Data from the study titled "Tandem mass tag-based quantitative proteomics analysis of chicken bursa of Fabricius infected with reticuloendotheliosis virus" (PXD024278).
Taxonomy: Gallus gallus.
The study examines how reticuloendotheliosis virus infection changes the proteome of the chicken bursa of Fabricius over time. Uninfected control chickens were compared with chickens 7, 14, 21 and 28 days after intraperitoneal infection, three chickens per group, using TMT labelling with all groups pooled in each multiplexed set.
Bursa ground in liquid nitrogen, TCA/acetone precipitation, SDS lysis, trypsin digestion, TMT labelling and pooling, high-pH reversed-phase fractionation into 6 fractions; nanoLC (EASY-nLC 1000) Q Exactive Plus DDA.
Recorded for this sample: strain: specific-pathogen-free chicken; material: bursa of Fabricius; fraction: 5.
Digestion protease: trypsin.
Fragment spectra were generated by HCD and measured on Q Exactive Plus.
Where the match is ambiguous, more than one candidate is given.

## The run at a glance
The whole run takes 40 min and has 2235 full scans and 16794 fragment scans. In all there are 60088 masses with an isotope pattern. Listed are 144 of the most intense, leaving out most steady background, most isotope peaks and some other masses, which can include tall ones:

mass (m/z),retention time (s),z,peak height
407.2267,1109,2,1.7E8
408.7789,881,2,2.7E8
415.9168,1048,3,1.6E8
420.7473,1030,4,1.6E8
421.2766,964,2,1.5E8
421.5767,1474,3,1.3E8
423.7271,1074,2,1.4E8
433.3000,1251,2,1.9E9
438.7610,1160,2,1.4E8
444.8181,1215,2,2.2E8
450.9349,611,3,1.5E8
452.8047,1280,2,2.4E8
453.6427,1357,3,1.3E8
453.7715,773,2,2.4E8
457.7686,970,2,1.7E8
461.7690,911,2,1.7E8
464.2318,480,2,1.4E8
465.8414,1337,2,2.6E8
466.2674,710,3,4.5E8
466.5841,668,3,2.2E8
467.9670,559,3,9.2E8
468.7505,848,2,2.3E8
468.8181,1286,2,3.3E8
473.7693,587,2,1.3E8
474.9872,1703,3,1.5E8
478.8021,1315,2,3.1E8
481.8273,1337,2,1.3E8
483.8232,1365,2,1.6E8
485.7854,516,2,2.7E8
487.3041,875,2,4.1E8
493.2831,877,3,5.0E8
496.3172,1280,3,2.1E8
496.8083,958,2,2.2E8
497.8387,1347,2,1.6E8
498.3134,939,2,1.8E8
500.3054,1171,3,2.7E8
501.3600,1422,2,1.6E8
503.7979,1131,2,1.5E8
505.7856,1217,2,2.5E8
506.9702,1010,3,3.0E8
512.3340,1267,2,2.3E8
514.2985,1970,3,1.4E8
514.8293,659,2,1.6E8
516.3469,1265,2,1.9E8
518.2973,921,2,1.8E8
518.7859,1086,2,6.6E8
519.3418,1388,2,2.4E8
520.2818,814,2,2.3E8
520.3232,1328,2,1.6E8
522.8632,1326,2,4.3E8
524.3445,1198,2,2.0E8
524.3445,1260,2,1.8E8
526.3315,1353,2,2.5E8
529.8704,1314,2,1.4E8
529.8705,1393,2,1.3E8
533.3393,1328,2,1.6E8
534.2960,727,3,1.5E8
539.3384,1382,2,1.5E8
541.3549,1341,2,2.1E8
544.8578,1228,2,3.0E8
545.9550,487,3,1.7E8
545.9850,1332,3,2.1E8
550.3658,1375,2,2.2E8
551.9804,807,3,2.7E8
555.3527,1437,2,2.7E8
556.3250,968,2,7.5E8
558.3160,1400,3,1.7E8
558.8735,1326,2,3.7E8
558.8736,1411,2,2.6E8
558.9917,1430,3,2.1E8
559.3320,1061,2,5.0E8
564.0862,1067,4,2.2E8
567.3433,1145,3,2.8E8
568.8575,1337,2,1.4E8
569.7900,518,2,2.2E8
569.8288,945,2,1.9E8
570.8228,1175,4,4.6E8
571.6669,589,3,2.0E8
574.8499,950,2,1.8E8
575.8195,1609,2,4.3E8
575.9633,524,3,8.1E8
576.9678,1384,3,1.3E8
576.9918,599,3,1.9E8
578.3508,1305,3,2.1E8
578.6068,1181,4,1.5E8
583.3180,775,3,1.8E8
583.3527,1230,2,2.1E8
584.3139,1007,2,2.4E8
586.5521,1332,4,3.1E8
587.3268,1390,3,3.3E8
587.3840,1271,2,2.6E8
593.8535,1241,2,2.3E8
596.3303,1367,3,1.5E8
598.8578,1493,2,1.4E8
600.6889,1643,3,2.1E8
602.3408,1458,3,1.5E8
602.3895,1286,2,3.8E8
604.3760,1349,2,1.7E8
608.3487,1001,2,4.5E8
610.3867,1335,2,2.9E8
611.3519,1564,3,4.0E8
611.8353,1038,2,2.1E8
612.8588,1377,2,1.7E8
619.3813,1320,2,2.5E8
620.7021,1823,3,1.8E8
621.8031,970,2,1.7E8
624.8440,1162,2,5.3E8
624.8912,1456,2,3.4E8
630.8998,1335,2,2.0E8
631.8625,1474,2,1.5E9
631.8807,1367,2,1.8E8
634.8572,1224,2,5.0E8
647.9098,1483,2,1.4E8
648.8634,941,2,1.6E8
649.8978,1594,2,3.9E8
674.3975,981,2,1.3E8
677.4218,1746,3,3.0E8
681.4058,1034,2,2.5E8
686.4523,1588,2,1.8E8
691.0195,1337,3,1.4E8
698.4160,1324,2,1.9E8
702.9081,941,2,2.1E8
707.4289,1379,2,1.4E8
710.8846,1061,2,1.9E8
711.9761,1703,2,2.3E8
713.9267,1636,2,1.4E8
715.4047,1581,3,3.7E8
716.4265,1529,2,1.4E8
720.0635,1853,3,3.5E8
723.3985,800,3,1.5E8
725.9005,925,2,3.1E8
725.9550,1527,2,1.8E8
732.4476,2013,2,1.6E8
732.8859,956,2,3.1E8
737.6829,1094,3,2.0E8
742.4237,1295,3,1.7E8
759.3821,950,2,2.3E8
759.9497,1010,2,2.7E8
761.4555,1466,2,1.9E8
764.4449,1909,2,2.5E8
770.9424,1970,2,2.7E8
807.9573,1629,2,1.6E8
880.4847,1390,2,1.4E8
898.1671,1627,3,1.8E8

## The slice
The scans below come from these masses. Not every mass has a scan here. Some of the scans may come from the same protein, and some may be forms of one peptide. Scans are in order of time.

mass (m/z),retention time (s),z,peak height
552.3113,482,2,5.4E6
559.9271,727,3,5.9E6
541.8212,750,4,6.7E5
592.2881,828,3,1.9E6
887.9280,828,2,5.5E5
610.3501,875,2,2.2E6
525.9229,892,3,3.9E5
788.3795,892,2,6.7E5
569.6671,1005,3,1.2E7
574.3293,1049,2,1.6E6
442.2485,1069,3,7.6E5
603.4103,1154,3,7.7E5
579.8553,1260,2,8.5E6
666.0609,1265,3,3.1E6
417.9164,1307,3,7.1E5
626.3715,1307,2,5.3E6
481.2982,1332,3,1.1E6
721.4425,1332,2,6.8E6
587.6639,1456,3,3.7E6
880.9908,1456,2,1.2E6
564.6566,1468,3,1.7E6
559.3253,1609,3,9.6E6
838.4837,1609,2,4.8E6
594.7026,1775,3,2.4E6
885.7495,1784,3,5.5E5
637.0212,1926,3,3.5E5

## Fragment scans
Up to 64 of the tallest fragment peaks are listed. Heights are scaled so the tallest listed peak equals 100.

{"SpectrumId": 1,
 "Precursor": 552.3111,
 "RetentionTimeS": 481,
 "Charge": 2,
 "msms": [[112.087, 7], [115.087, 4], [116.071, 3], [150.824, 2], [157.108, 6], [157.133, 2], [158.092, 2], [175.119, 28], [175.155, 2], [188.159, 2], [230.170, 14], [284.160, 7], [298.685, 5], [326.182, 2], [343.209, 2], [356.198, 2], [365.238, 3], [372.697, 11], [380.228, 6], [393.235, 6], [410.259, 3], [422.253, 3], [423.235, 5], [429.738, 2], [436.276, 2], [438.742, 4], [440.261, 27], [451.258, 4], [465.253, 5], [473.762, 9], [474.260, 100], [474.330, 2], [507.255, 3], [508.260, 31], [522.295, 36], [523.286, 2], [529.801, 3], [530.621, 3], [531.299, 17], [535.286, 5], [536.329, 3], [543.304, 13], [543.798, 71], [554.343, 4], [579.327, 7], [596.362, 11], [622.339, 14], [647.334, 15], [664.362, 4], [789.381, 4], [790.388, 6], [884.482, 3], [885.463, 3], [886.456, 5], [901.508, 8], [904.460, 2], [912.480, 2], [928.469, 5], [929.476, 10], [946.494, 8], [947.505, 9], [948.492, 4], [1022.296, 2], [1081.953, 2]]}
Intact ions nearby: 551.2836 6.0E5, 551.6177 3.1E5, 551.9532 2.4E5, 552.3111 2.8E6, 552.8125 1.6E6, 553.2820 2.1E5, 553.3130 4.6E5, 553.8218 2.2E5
Interpretation: (tmt)-YDRPPAR (0.90)
Source protein: Serine/arginine-rich splicing factor 7 (SRSF7, A0A1D5PX32)
Explained peaks: precursor-NH3++ (543.798), b2+ (508.260), y1+ (175.119), y4+ (440.261), b3-NH3+ (647.334), tag ion (230.170), precursor-H2O++ (543.304), b4-NH3++ (372.697), y5+ (596.362), immonium R-NH3 (112.087), y1-H2O+ (157.108), b1+ (393.235), y5++ (298.685), b6++ (465.253), y4-NH3+ (423.235), b3+ (664.362), a1+ (365.238), y4-H2O+ (422.253), b6-NH3+ (912.480), y1-NH3+ (158.092), y3-NH3+ (326.182), y6++ (356.198), b5++ (429.738), y3+ (343.209)

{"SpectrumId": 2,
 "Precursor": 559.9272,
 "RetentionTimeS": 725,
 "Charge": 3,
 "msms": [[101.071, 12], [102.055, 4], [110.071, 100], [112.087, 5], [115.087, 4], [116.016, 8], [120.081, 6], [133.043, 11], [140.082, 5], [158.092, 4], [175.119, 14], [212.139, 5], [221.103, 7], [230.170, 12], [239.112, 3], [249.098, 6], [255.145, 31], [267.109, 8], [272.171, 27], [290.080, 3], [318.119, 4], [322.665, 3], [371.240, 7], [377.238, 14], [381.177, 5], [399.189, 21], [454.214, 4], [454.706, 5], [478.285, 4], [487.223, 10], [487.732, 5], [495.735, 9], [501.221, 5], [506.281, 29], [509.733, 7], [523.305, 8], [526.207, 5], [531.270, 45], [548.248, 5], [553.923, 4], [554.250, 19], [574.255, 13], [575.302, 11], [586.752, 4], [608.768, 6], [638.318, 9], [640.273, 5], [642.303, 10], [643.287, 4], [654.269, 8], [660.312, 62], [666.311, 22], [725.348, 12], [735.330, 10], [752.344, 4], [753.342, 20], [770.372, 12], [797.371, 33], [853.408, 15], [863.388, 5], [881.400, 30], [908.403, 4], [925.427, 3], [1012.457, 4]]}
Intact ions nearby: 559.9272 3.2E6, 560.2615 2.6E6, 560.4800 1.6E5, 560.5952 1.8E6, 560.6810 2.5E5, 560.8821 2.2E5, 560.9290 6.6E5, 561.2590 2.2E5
Interpretation: (tmt)-FEC(cam)SQHEC(cam)VPR (0.99)
Source protein: Reversion-inducing cysteine-rich protein with Kazal motifs (RECK, A0A1D5PUP4)
Explained peaks: immonium H (110.071), y5+ (660.312), y4+ (531.270), y6+ (797.371), y2-NH3+ (255.145), b5+ (881.400), b2+ (506.281), y2+ (272.171), b3+ (666.311), y6++ (399.189), b4+ (753.342), precursor-NH3+++ (554.250), a5+ (853.408), y1+ (175.119), b1+ (377.238), b7++ (574.255), tag ion (230.170), a4+ (725.348), immonium Q (101.071), immonium C(cam) (133.043), y5-H2O+ (642.303), b4-H2O+ (735.330), a3+ (638.318), int HE (267.109), b8++ (654.269), b6++ (509.733), y3+ (371.240), int HE-H2O (249.098), immonium F (120.081), immonium R-NH3 (112.087), int HEC(cam)V (526.207), b6-NH3++ (501.221), y7-NH3++ (454.706), b5-H2O+ (863.388), y7-NH3+ (908.403), precursor-H2O+++ (553.923), immonium E (102.055), a2+ (478.285), y5-NH3+ (643.287), y1-NH3+ (158.092), y8+ (1012.457), y7-H2O++ (454.214), y9++ (586.752), y7+ (925.427), int EC(cam) (290.080), int HE-CO (239.112)

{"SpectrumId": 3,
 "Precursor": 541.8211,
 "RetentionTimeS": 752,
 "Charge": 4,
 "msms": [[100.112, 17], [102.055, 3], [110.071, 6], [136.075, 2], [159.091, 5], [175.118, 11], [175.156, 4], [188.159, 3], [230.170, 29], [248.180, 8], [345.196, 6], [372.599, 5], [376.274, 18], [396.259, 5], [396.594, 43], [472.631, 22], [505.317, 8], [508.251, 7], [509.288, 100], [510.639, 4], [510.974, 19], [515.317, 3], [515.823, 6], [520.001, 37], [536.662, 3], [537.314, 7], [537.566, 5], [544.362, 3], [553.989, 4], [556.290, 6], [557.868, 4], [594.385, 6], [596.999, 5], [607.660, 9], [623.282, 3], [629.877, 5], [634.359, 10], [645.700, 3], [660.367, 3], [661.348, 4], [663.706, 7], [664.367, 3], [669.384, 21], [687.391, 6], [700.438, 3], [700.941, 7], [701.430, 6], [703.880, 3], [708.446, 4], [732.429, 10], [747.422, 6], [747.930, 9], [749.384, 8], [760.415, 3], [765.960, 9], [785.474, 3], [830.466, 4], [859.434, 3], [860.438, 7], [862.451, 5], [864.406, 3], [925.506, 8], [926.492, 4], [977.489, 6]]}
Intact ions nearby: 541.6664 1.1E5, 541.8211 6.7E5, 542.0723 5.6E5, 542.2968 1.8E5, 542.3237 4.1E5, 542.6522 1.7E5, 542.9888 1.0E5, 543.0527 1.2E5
Interpretation: (tmt)-K(tmt)K(tmt)QDLDDEEK(tmt) (0.98)
Source protein: DNA/RNA-binding protein KIN17 (KIN, A0A8V0XK22)
Explained peaks: b4+++ (396.594), tag ion (230.170), b6+++ (472.631), b7+++ (510.974), y1+ (376.274), y3+ (634.359), b7++ (765.960), y4+ (749.384), y2+ (505.317), precursor-H2O++++ (537.314), b4++ (594.385), y6+ (977.489), precursor-NH3++++ (537.566), b9+++ (596.999), b8++ (830.466), b6++ (708.446), b8+++ (553.989), y5+ (864.406), immonium E (102.055)

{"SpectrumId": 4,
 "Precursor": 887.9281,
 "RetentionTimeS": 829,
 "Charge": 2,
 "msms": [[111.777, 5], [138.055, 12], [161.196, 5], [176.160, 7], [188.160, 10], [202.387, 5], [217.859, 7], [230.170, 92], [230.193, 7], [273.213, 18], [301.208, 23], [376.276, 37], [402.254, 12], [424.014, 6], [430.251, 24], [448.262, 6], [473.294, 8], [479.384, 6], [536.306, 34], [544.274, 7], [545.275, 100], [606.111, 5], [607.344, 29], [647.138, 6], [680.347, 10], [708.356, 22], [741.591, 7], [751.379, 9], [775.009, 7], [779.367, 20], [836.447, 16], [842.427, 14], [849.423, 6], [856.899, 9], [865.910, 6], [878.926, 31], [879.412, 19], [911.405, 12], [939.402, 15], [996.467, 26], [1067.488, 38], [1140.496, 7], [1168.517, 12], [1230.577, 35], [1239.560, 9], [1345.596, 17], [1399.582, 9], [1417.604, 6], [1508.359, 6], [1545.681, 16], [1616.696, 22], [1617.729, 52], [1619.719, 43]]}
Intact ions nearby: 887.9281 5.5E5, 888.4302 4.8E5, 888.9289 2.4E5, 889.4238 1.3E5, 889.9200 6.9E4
Interpretation: (tmt)-AEDYAC(cam)QTAC(cam)K(tmt) (0.99)
Source protein: Reversion-inducing cysteine-rich protein with Kazal motifs (RECK, A0A1D5PUP4)
Explained peaks: b3+ (545.275), tag ion (230.170), y1+ (376.276), y8+ (1230.577), y2+ (536.306), precursor-H2O++ (878.926), y3+ (607.344), y6+ (996.467), b2+ (430.251), b1+ (301.208), b5+ (779.367), precursor-NH3++ (879.412), a1+ (273.213), y9+ (1345.596), y5+ (836.447), b6+ (939.402), a2+ (402.254), b8+ (1168.517), a6+ (911.405), a5+ (751.379), b9+ (1239.560), b10+ (1399.582)

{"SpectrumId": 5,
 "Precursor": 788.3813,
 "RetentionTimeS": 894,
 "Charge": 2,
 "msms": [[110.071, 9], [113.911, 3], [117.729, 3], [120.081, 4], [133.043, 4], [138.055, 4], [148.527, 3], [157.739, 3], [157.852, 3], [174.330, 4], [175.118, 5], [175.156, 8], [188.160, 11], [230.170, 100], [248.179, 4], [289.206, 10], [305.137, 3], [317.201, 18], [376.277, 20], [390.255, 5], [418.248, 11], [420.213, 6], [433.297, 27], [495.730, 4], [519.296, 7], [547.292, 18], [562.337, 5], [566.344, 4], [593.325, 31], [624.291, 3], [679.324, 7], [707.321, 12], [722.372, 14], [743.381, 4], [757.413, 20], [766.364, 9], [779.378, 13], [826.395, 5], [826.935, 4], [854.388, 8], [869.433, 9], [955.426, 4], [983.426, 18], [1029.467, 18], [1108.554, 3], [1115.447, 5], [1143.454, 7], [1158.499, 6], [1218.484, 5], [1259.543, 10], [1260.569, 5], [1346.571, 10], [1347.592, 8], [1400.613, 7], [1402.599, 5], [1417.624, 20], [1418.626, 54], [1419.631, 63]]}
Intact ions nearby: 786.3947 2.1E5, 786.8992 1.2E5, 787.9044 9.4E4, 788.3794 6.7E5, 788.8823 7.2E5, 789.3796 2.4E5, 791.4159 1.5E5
Interpretation: (tmt)-STEC(cam)FEC(cam)GK(tmt) (0.99)
Source protein: Zinc finger protein 516 (ZNF516, A0A8V0XYX3)
Explained peaks: tag ion (230.170), y3+ (593.325), y2+ (433.297), y1+ (376.277), b6+ (983.426), y6+ (1029.467), b1+ (317.201), b3+ (547.292), y4+ (722.372), precursor-H2O++ (779.378), b4+ (707.321), b2+ (418.248), y8+ (1259.543), a1+ (289.206), y5+ (869.433), b5+ (854.388), b7+ (1143.454), a3+ (519.296), a4+ (679.324), y7+ (1158.499), a5+ (826.395), a2+ (390.255), immonium F (120.081), immonium C(cam) (133.043)

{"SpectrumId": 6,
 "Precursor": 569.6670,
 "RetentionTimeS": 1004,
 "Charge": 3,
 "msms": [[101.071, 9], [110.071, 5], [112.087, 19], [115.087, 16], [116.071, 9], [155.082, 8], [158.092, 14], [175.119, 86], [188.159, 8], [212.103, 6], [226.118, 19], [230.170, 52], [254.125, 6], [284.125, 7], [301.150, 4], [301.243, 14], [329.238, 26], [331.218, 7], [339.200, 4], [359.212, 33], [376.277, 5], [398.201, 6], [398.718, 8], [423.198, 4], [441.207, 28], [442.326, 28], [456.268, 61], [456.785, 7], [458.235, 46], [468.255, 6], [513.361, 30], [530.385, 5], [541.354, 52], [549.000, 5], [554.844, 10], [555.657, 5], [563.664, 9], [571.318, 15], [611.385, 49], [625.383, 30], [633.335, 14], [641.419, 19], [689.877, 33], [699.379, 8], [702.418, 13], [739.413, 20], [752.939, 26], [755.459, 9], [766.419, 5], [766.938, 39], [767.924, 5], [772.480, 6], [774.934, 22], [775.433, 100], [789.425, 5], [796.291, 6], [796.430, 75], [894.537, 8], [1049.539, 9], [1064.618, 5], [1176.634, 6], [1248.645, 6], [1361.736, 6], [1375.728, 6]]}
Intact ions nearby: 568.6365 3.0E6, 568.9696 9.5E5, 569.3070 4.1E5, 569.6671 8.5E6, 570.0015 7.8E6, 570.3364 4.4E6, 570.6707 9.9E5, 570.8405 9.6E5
Interpretation: (tmt)-VLAQNRPQLPGER (0.99)
Source protein: Latent transforming growth factor beta binding protein 4 (A0A8V0Y7C6)
Explained peaks: y1+ (175.119), y7+ (796.430), tag ion (230.170), y4+ (458.235), b12++ (766.938), y12++ (689.877), b3+ (513.361), b9++ (625.383), y4-NH3+ (441.207), b2+ (442.326), b1+ (329.238), b4+ (641.419), int PQ (226.118), immonium R-NH3 (112.087), y5+ (571.318), y11++ (633.335), a1+ (301.243), y1-NH3+ (158.092), b11++ (702.418), y9-NH3+ (1049.539), immonium Q (101.071), b5+ (755.459), precursor-H2O+++ (563.664), y7++ (398.718), int PG (155.082), b6-NH3+ (894.537), y6+ (699.379), int PGE (284.125), y12-NH3+ (1361.736), y8-NH3++ (468.255), y11-NH3+ (1248.645), int PQL (339.200)

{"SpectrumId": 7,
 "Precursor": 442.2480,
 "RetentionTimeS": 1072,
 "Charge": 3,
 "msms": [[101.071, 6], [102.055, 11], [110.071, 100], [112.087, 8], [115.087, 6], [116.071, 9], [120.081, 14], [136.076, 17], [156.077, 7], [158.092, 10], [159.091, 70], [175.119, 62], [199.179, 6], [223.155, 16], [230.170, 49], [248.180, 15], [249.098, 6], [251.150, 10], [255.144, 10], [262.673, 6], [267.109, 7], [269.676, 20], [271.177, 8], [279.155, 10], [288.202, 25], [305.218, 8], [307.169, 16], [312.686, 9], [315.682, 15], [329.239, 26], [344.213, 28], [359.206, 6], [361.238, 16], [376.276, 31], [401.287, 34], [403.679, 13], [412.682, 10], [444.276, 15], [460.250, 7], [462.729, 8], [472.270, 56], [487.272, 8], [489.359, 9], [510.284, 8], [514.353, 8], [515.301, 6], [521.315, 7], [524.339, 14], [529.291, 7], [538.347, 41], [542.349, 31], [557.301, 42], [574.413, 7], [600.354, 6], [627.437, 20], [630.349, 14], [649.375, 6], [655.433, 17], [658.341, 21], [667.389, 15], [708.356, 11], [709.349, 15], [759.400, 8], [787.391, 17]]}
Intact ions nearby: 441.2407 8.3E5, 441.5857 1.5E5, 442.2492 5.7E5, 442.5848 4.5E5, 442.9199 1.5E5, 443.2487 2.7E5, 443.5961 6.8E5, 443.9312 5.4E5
Interpretation: (tmt)-NQWEHIIR (0.99)
Source protein: Calpain 13 (CAPN13, A0A8V0Z186)
Explained peaks: immonium H (110.071), immonium W (159.091), y1+ (175.119), b2+ (472.270), tag ion (230.170), y4+ (538.347), y3+ (401.287), b1+ (344.213), y2+ (288.202), y4++ (269.676), b4+ (787.391), int HI-CO (223.155), a2+ (444.276), y5+ (667.389), a3+ (630.349), immonium E (102.055), int HI (251.150), y1-NH3+ (158.092), b5++ (462.729), immonium R-NH3 (112.087), a4+ (759.400), y2-NH3+ (271.177), int EH (267.109), y4-NH3+ (521.315), immonium Q (101.071), int EH-H2O (249.098), y5-H2O+ (649.375)

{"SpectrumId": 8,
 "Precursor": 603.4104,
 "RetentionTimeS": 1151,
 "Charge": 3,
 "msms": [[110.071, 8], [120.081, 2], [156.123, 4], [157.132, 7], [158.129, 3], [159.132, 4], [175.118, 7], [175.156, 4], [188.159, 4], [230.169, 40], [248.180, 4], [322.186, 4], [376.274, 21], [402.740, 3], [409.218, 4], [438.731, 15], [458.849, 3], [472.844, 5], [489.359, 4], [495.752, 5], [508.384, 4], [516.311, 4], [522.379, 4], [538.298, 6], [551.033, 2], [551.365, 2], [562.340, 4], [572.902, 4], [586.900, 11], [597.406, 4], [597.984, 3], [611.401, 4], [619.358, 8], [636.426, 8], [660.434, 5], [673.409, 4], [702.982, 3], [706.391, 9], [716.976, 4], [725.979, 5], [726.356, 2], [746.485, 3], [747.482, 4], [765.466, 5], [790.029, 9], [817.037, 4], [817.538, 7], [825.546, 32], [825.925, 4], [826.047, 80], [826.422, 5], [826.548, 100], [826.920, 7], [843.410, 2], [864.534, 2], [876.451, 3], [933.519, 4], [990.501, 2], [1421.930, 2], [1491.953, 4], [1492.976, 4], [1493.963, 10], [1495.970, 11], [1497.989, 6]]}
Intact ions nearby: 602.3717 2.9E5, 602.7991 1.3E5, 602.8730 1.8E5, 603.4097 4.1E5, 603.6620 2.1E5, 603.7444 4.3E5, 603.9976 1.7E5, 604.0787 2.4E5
Interpretation: unknown
A peptide near this m/z would explain some peaks: (tmt)-FRPMDNLSGGEK(tmt) (3+, m/z 603.66): y1+ (376.274), y3+ (562.340), y4+ (619.358), y5+ (706.391), y7+ (933.519), b6+ (990.501)

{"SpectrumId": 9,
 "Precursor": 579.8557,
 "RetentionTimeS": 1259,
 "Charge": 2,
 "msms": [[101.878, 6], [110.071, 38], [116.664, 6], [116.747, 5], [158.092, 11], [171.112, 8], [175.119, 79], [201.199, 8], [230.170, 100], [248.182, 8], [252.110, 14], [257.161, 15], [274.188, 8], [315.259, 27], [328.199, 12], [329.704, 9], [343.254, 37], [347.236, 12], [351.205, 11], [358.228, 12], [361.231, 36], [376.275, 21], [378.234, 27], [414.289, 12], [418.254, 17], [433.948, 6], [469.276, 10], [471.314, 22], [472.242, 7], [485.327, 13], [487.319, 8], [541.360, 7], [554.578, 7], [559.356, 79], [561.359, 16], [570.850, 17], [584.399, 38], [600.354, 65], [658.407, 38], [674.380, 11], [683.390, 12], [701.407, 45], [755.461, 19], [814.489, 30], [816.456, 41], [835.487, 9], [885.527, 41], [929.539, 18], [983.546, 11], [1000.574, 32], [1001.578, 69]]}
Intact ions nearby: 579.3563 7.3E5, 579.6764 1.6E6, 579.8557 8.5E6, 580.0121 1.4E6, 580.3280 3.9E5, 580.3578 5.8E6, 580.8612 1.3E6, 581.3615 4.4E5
Interpretation: (tmt)-LAADTLAVR (0.99)
Source protein: E2F transcription factor 4 (E2F4, Q5ZJU1)
Explained peaks: tag ion (230.170), y5+ (559.356), y1+ (175.119), b4+ (600.354), b5+ (701.407), y8+ (816.456), b7+ (885.527), b1+ (343.254), b6+ (814.489), a1+ (315.259), precursor-H2O++ (570.850), y2-NH3+ (257.161), b3+ (485.327), b2+ (414.289), y3-NH3+ (328.199), b5-H2O+ (683.390), y1-NH3+ (158.092), y6+ (674.380), y2+ (274.188), int AV (171.112)

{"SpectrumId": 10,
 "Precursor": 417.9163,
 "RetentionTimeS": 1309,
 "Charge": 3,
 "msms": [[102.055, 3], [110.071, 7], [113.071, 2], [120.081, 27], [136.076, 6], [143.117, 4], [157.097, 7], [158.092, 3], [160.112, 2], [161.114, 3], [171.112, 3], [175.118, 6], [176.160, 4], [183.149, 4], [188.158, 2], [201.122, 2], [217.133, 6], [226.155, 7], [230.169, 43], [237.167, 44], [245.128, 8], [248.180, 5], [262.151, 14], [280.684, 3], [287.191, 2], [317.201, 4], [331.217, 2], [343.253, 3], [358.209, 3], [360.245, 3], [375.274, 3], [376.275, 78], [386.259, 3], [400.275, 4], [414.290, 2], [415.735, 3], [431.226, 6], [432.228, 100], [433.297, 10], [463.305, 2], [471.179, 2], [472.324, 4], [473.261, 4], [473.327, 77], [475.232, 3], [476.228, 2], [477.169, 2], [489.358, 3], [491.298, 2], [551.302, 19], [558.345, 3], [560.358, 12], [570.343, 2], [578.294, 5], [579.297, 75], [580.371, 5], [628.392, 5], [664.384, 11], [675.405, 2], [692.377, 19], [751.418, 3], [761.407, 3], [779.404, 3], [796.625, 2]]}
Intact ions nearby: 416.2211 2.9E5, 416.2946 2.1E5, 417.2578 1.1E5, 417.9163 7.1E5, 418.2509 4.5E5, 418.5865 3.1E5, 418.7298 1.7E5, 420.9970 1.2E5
Interpretation: (tmt)-SDFLSPK(tmt) (0.99)
Source protein: DNA/RNA-binding protein KIN17 (KIN, A0A8V0XK22)
Explained peaks: b2+ (432.228), y1+ (376.275), y2+ (473.327), b3+ (579.297), y2++ (237.167), tag ion (230.169), immonium F (120.081), b4+ (692.377), a3+ (551.302), y3+ (560.358), a4+ (664.384), b1+ (317.201), a5+ (751.418), b5-H2O+ (761.407), b5+ (779.404), y3++ (280.684), int LS (201.122)

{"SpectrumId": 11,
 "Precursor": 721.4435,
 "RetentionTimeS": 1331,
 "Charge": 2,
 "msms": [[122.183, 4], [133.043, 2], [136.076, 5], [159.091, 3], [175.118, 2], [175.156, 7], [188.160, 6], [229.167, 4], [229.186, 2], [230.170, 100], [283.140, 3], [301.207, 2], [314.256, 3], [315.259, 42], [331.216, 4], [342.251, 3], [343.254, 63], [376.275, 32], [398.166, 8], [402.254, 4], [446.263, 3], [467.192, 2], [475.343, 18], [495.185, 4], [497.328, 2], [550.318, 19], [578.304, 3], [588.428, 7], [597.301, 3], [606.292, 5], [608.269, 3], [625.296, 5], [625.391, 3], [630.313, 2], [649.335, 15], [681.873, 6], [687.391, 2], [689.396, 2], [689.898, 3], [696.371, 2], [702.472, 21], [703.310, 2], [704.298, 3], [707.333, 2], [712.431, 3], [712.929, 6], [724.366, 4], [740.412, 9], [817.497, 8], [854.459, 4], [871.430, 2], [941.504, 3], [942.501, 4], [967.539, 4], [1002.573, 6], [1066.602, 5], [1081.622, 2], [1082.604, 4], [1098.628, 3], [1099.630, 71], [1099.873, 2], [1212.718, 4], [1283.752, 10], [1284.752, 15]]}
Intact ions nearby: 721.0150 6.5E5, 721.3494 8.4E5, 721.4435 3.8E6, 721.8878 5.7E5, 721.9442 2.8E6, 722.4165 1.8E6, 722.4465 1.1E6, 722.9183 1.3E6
Interpretation: (tmt)-LPGQDNLVK(tmt) (0.99)
Source protein: Rho GTPase-activating protein 24 (ARHGAP25, A0A1D5PK72)
Explained peaks: tag ion (230.170), y8+ (1099.630), b1+ (343.254), a1+ (315.259), y1+ (376.275), y4+ (702.472), y8++ (550.318), y2+ (475.343), b5+ (740.412), y5+ (817.497), int PGQD (398.166), y3+ (588.428), precursor-NH3++ (712.929), y7+ (1002.573), b8+ (1066.602), int PGQDNL (625.296), b6+ (854.459), b7+ (967.539), y8-NH3+ (1082.604), int PGQ (283.140), precursor-H2O++ (712.431), b4+ (625.391), y8-H2O+ (1081.622), b3+ (497.328)

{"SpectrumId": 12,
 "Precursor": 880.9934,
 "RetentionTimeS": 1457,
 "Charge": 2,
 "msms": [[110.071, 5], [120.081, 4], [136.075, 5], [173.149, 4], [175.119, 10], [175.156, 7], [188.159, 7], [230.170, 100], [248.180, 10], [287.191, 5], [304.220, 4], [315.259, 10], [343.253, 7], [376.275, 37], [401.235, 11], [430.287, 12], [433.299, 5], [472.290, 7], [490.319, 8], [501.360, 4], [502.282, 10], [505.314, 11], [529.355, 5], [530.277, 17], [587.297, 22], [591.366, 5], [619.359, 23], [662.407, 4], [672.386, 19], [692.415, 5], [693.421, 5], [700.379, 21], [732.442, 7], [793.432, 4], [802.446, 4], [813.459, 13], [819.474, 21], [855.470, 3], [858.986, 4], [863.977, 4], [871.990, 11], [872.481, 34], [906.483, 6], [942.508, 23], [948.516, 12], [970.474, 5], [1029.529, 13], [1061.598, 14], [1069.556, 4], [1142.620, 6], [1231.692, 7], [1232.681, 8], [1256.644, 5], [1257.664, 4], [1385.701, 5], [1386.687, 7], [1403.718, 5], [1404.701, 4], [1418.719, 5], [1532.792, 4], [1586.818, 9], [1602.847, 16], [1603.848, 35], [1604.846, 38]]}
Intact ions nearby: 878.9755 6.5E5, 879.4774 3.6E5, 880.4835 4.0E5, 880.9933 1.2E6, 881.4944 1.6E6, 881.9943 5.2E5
Interpretation: (tmt)-GNEGILESINEK(tmt) (0.99)
Source protein: DNA/RNA-binding protein KIN17 (KIN, A0A8V0XK22)
Explained peaks: tag ion (230.170), y1+ (376.275), precursor-NH3++ (872.481), y3+ (619.359), b7+ (942.508), b4+ (587.297), b5+ (700.379), y5+ (819.474), a5+ (672.386), b3+ (530.277), y7+ (1061.598), b6+ (813.459), b8+ (1029.529), y6+ (948.516), b2+ (401.235), y2+ (505.314), precursor-H2O++ (871.990), a3+ (502.282), y4+ (732.442), y9+ (1231.692), b9+ (1142.620), b11+ (1385.701), b1+ (287.191), b10+ (1256.644), y5-NH3+ (802.446)

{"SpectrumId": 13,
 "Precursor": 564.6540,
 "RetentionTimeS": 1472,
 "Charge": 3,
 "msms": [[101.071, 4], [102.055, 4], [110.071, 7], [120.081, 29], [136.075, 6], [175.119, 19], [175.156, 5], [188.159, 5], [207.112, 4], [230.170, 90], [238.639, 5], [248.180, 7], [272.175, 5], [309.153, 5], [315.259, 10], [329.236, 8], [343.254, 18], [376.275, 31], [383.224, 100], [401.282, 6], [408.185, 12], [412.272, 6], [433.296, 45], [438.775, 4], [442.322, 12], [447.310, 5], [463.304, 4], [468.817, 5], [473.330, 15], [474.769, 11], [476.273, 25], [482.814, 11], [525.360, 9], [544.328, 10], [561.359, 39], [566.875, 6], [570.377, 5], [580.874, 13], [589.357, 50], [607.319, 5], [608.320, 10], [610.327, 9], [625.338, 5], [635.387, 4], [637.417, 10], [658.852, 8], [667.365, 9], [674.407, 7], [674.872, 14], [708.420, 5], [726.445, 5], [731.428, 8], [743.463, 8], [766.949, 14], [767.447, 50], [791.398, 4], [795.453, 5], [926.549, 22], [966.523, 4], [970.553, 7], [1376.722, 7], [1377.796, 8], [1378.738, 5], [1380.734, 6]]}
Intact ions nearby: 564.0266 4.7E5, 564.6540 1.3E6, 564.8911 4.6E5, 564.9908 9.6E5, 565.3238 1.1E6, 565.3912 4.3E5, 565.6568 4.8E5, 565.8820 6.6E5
Interpretation: (tmt)-VM(ox)LPPNSFQGK(tmt) (0.99)
Source protein: 2,4-dienoyl-CoA reductase [(3E)-enoyl-CoA-producing], mitochondrial (DECR1, A0A8V0YG03)
Explained peaks: tag ion (230.170), b3+ (589.357), y2+ (433.296), y3+ (561.359), y1+ (376.275), immonium F (120.081), b2+ (476.273), y3-NH3+ (544.328), b3-CH4SO+ (525.360), b1+ (329.236), b2-CH4SO+ (412.272), int PPN (309.153), y5+ (795.453), y4+ (708.420), immonium Q (101.071), b7-H2O+ (966.523)

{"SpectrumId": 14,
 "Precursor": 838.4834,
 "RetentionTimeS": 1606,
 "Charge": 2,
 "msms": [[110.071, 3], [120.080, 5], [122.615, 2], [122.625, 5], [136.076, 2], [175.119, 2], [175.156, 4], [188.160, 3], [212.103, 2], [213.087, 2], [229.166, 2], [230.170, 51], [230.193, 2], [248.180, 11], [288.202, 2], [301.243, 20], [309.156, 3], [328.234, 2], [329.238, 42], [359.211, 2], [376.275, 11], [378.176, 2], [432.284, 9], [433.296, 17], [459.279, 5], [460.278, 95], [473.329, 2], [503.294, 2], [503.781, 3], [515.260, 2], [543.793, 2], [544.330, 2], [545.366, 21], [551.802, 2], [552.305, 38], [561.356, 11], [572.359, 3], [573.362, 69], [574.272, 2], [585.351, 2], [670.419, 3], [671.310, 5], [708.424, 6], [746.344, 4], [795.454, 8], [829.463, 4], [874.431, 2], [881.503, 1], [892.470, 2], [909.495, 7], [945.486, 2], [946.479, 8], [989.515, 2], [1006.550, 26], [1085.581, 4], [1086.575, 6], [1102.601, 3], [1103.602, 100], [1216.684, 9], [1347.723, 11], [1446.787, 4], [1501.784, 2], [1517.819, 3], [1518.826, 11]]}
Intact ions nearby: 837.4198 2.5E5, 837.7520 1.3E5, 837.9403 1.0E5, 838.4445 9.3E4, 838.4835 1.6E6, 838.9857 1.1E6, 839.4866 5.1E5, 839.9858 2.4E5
Relative to scan 13, the neutral mass is about 15.99 Da lighter. Shared peaks include scan 13's b1+, y1+, y2+, y3+, y4+ and y5+. Moved by the same mass: that scan's b2+ to 460.278, b3+ to 573.362.
Interpretation: (tmt)-VMLPPNSFQGK(tmt) (0.99)
Source protein: 2,4-dienoyl-CoA reductase [(3E)-enoyl-CoA-producing], mitochondrial (DECR1, A0A8V0YG03)
Explained peaks: y8+ (1103.602), b2+ (460.278), b3+ (573.362), tag ion (230.170), b1+ (329.238), y8++ (552.305), y7+ (1006.550), a3+ (545.366), a1+ (301.243), y2+ (433.296), y3+ (561.356), y1+ (376.275), y10+ (1347.723), y9+ (1216.684), a2+ (432.284), y5+ (795.454), y6+ (909.495), y8-NH3+ (1086.575), y4+ (708.424), int PPNSFQ (671.310), immonium F (120.080), y8-H2O+ (1085.581), b4+ (670.419), y7++ (503.781), int PPN (309.156), y3-NH3+ (544.330), int PN (212.103), y6-NH3+ (892.470), y7-NH3+ (989.515), y8-NH3++ (543.793), b6+ (881.503)

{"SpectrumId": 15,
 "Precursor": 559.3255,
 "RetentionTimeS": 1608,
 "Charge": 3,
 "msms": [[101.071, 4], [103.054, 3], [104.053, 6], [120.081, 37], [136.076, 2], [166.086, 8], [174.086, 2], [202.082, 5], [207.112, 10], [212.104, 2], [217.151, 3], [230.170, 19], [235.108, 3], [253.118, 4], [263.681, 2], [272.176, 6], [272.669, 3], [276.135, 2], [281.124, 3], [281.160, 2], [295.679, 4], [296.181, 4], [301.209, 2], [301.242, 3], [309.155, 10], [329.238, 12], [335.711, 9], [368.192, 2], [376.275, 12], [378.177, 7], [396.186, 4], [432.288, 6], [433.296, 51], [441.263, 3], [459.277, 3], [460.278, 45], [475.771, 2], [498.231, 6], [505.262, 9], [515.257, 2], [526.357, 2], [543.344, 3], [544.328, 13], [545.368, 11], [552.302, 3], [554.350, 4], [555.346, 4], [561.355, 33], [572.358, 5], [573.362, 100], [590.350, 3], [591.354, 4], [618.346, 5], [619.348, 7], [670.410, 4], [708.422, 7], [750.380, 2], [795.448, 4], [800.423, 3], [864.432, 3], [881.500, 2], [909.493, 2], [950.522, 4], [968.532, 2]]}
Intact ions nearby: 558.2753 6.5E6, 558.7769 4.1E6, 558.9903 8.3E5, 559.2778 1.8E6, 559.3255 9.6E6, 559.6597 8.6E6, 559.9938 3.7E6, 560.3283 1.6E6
Same neutral mass as scan 14, in a different charge state and at about the same time. Shared peaks include scan 14's b6+, y1+, y2+, y3+, y4+, y5+, y6+ and y8++.
Interpretation: (tmt)-VMLPPNSFQGK(tmt) (0.99)
Source protein: 2,4-dienoyl-CoA reductase [(3E)-enoyl-CoA-producing], mitochondrial (DECR1, A0A8V0YG03)
Explained peaks: b3+ (573.362), y2+ (433.296), b2+ (460.278), immonium F (120.081), y3+ (561.355), tag ion (230.170), y3-NH3+ (544.328), y1+ (376.275), b1+ (329.238), a3+ (545.368), int PPN (309.155), int SF-CO (207.112), y4+ (708.422), immonium M (104.053), a2+ (432.288), int NS (202.082), int PPNS (396.186), b7-H2O+ (950.522), b3-H2O+ (555.346), b4+ (670.410), y5+ (795.448), immonium Q (101.071), int SF (235.108), a1+ (301.242), y3-H2O+ (543.344), y3-NH3++ (272.669), y8++ (552.302), y2++ (217.151), b6+ (881.500), int PN (212.104), int FQ (276.135), y6+ (909.493), int NS-CO (174.086), b7+ (968.532)

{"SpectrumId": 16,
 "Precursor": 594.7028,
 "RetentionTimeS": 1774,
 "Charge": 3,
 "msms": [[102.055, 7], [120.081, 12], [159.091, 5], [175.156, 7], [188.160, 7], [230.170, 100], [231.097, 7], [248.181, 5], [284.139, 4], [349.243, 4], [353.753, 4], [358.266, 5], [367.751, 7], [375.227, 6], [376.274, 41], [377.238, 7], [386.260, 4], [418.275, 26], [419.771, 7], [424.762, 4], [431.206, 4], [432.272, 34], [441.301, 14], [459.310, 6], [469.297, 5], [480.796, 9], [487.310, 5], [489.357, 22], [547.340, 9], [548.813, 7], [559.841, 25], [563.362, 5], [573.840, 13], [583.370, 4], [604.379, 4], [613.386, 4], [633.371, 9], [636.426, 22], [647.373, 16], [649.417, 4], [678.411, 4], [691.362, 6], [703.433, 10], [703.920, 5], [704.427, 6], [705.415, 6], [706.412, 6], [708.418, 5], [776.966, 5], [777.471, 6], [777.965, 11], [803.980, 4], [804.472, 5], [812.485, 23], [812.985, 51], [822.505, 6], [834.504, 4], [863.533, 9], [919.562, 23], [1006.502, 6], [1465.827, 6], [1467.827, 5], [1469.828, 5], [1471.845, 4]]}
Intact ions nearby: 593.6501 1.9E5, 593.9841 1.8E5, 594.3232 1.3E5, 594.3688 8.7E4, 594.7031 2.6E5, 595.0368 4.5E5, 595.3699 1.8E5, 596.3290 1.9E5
Interpretation: (tmt)-FK(tmt)EPWFLK(tmt) (0.99)
Source protein: Zinc finger protein 516 (ZNF516, A0A8V0XYX3)
Explained peaks: tag ion (230.170), y1+ (376.274), b3++ (432.272), y5+ (919.562), y3+ (636.426), y2+ (489.357), b6++ (647.373), b5++ (573.840), immonium F (120.081), y7++ (703.433), b3+ (863.533), b4++ (480.796), immonium E (102.055), b2++ (367.751), b1+ (377.238), y4+ (822.505), b7++ isotope (704.427), b7++ (703.920), y1-H2O+ (358.266), immonium W (159.091), int PWF (431.206), a1+ (349.243)

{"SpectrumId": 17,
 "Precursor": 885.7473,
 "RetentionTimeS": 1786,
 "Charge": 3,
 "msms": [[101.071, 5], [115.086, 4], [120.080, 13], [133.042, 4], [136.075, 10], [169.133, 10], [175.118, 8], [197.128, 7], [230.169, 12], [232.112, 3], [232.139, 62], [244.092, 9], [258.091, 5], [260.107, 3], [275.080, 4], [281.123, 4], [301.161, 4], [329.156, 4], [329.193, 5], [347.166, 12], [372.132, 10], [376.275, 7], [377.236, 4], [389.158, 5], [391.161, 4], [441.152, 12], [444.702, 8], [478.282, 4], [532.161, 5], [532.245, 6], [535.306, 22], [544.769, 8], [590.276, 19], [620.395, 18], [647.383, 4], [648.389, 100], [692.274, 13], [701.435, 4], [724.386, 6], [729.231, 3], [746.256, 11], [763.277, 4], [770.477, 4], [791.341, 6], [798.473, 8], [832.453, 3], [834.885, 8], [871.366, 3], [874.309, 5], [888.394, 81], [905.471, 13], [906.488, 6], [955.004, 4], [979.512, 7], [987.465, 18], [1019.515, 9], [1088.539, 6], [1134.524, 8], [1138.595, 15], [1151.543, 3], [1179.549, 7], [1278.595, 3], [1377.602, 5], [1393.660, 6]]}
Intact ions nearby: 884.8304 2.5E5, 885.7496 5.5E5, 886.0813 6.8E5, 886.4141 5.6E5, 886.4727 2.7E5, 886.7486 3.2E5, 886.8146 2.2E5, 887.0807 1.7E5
Interpretation: (tmt)-FTGLPC(cam)NC(cam)VDQFVPVC(cam)GQN(deam)GR (0.99)
Source protein: Reversion-inducing cysteine-rich protein with Kazal motifs (RECK, A0A1D5PUP4)
Explained peaks: b4+ (648.389), y8+ (888.394), y2+ (232.139), b3+ (535.306), a4+ (620.395), y9+ (987.465), immonium F (120.080), y6+ (692.274), b6+ (905.471), tag ion (230.169), y3+ (347.166), int PC(cam)NC(cam)VD (746.256), int PC(cam)N (372.132), int VP-CO (169.133), int DQ (244.092), b7+ (1019.515), y1+ (175.118), y8++ (444.702), y10+ (1134.524), b8+ (1179.549), int VP (197.128), y5+ (532.245), y7+ (791.341), int PC(cam) (258.091), int PC(cam)NC(cam) (532.161), immonium Q (101.071), y3-H2O+ (329.156), int C(cam)N (275.080), b1+ (377.236), b2+ (478.282), immonium C(cam) (133.042), int DQF (391.161), y8-NH3+ (871.366), int C(cam)V-CO (232.112), a8+ (1151.543), int C(cam)V (260.107)

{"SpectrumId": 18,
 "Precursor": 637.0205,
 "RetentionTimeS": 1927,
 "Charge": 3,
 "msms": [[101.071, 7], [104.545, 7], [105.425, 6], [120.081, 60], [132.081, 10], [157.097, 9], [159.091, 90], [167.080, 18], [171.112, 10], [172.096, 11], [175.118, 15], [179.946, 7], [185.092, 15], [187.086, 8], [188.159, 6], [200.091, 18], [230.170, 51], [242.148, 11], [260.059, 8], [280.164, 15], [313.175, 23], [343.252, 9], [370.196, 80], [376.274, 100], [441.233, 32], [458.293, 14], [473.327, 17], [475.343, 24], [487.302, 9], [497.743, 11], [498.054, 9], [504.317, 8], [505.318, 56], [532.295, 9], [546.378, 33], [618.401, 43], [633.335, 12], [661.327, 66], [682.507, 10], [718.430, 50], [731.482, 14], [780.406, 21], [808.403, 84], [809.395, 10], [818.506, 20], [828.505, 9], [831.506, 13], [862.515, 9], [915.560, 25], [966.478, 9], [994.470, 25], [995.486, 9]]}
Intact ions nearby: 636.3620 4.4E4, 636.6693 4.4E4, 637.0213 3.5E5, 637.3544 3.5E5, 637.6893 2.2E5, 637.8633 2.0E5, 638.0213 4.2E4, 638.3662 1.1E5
Interpretation: (tmt)-TSNEFWPSLLEK(tmt) (0.99)
Source protein: Calpain 13 (CAPN13, A0A8V0Z186)
Explained peaks: y1+ (376.274), immonium W (159.091), b5+ (808.403), b4+ (661.327), immonium F (120.081), y2+ (505.318), tag ion (230.170), y3+ (618.401), b6+ (994.470), y6+ (915.560), a5+ (780.406), y5+ (818.506), int PS-H2O (167.080), int PS (185.092), y4+ (731.482), y6++ (458.293), a4+ (633.335), int PS-CO (157.097), a6+ (966.478), y2-H2O+ (487.302), b3+ (532.295)

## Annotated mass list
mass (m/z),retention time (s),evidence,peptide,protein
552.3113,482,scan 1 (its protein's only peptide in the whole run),(tmt)-YDRPPAR,SRSF7 (rests on one peptide)
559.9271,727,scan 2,(tmt)-FEC(cam)SQHEC(cam)VPR,RECK
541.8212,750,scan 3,(tmt)-K(tmt)K(tmt)QDLDDEEK(tmt),KIN
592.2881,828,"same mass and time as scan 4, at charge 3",(tmt)-AEDYAC(cam)QTAC(cam)K(tmt),RECK
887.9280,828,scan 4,(tmt)-AEDYAC(cam)QTAC(cam)K(tmt),RECK
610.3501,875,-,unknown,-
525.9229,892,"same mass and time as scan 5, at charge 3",(tmt)-STEC(cam)FEC(cam)GK(tmt),ZNF516
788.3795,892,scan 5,(tmt)-STEC(cam)FEC(cam)GK(tmt),ZNF516
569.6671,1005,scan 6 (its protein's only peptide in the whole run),(tmt)-VLAQNRPQLPGER,Latent transforming growth factor beta binding protein 4 (A0A8V0Y7C6) (rests on one peptide)
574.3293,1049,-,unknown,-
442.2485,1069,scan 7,(tmt)-NQWEHIIR,CAPN13
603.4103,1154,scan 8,unknown,-
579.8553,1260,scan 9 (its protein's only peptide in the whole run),(tmt)-LAADTLAVR,E2F4 (rests on one peptide)
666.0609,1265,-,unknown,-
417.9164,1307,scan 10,(tmt)-SDFLSPK(tmt),KIN
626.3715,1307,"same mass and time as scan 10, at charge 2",(tmt)-SDFLSPK(tmt),KIN
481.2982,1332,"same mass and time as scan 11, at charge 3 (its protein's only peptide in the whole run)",(tmt)-LPGQDNLVK(tmt),ARHGAP25 (rests on one peptide)
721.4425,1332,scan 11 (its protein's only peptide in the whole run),(tmt)-LPGQDNLVK(tmt),ARHGAP25 (rests on one peptide)
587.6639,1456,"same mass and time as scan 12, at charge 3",(tmt)-GNEGILESINEK(tmt),KIN
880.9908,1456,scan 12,(tmt)-GNEGILESINEK(tmt),KIN
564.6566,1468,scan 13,(tmt)-VM(ox)LPPNSFQGK(tmt),DECR1
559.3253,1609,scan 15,(tmt)-VMLPPNSFQGK(tmt),DECR1
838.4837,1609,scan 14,(tmt)-VMLPPNSFQGK(tmt),DECR1
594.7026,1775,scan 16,(tmt)-FK(tmt)EPWFLK(tmt),ZNF516
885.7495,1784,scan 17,(tmt)-FTGLPC(cam)NC(cam)VDQFVPVC(cam)GQN(deam)GR,RECK
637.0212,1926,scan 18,(tmt)-TSNEFWPSLLEK(tmt),CAPN13

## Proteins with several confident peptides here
- Scans 2, 4 and 17: 3 peptides of Reversion-inducing cysteine-rich protein with Kazal motifs (RECK, A0A1D5PUP4). These scans cover residues 214-224, 622-642 and 696-706 of its 963 residues.
- Scans 3, 10 and 12: 3 peptides of DNA/RNA-binding protein KIN17 (KIN, A0A8V0XK22). These scans cover residues 4-10, 159-168 and 349-360 of its 390 residues.
- Scans 5 and 16: 2 peptides of Zinc finger protein 516 (ZNF516, A0A8V0XYX3). These scans cover residues 301-308 and 543-551 of its 1208 residues.
- Scans 7 and 18: 2 peptides of Calpain 13 (CAPN13, A0A8V0Z186). These scans cover residues 243-254 and 344-351 of its 741 residues.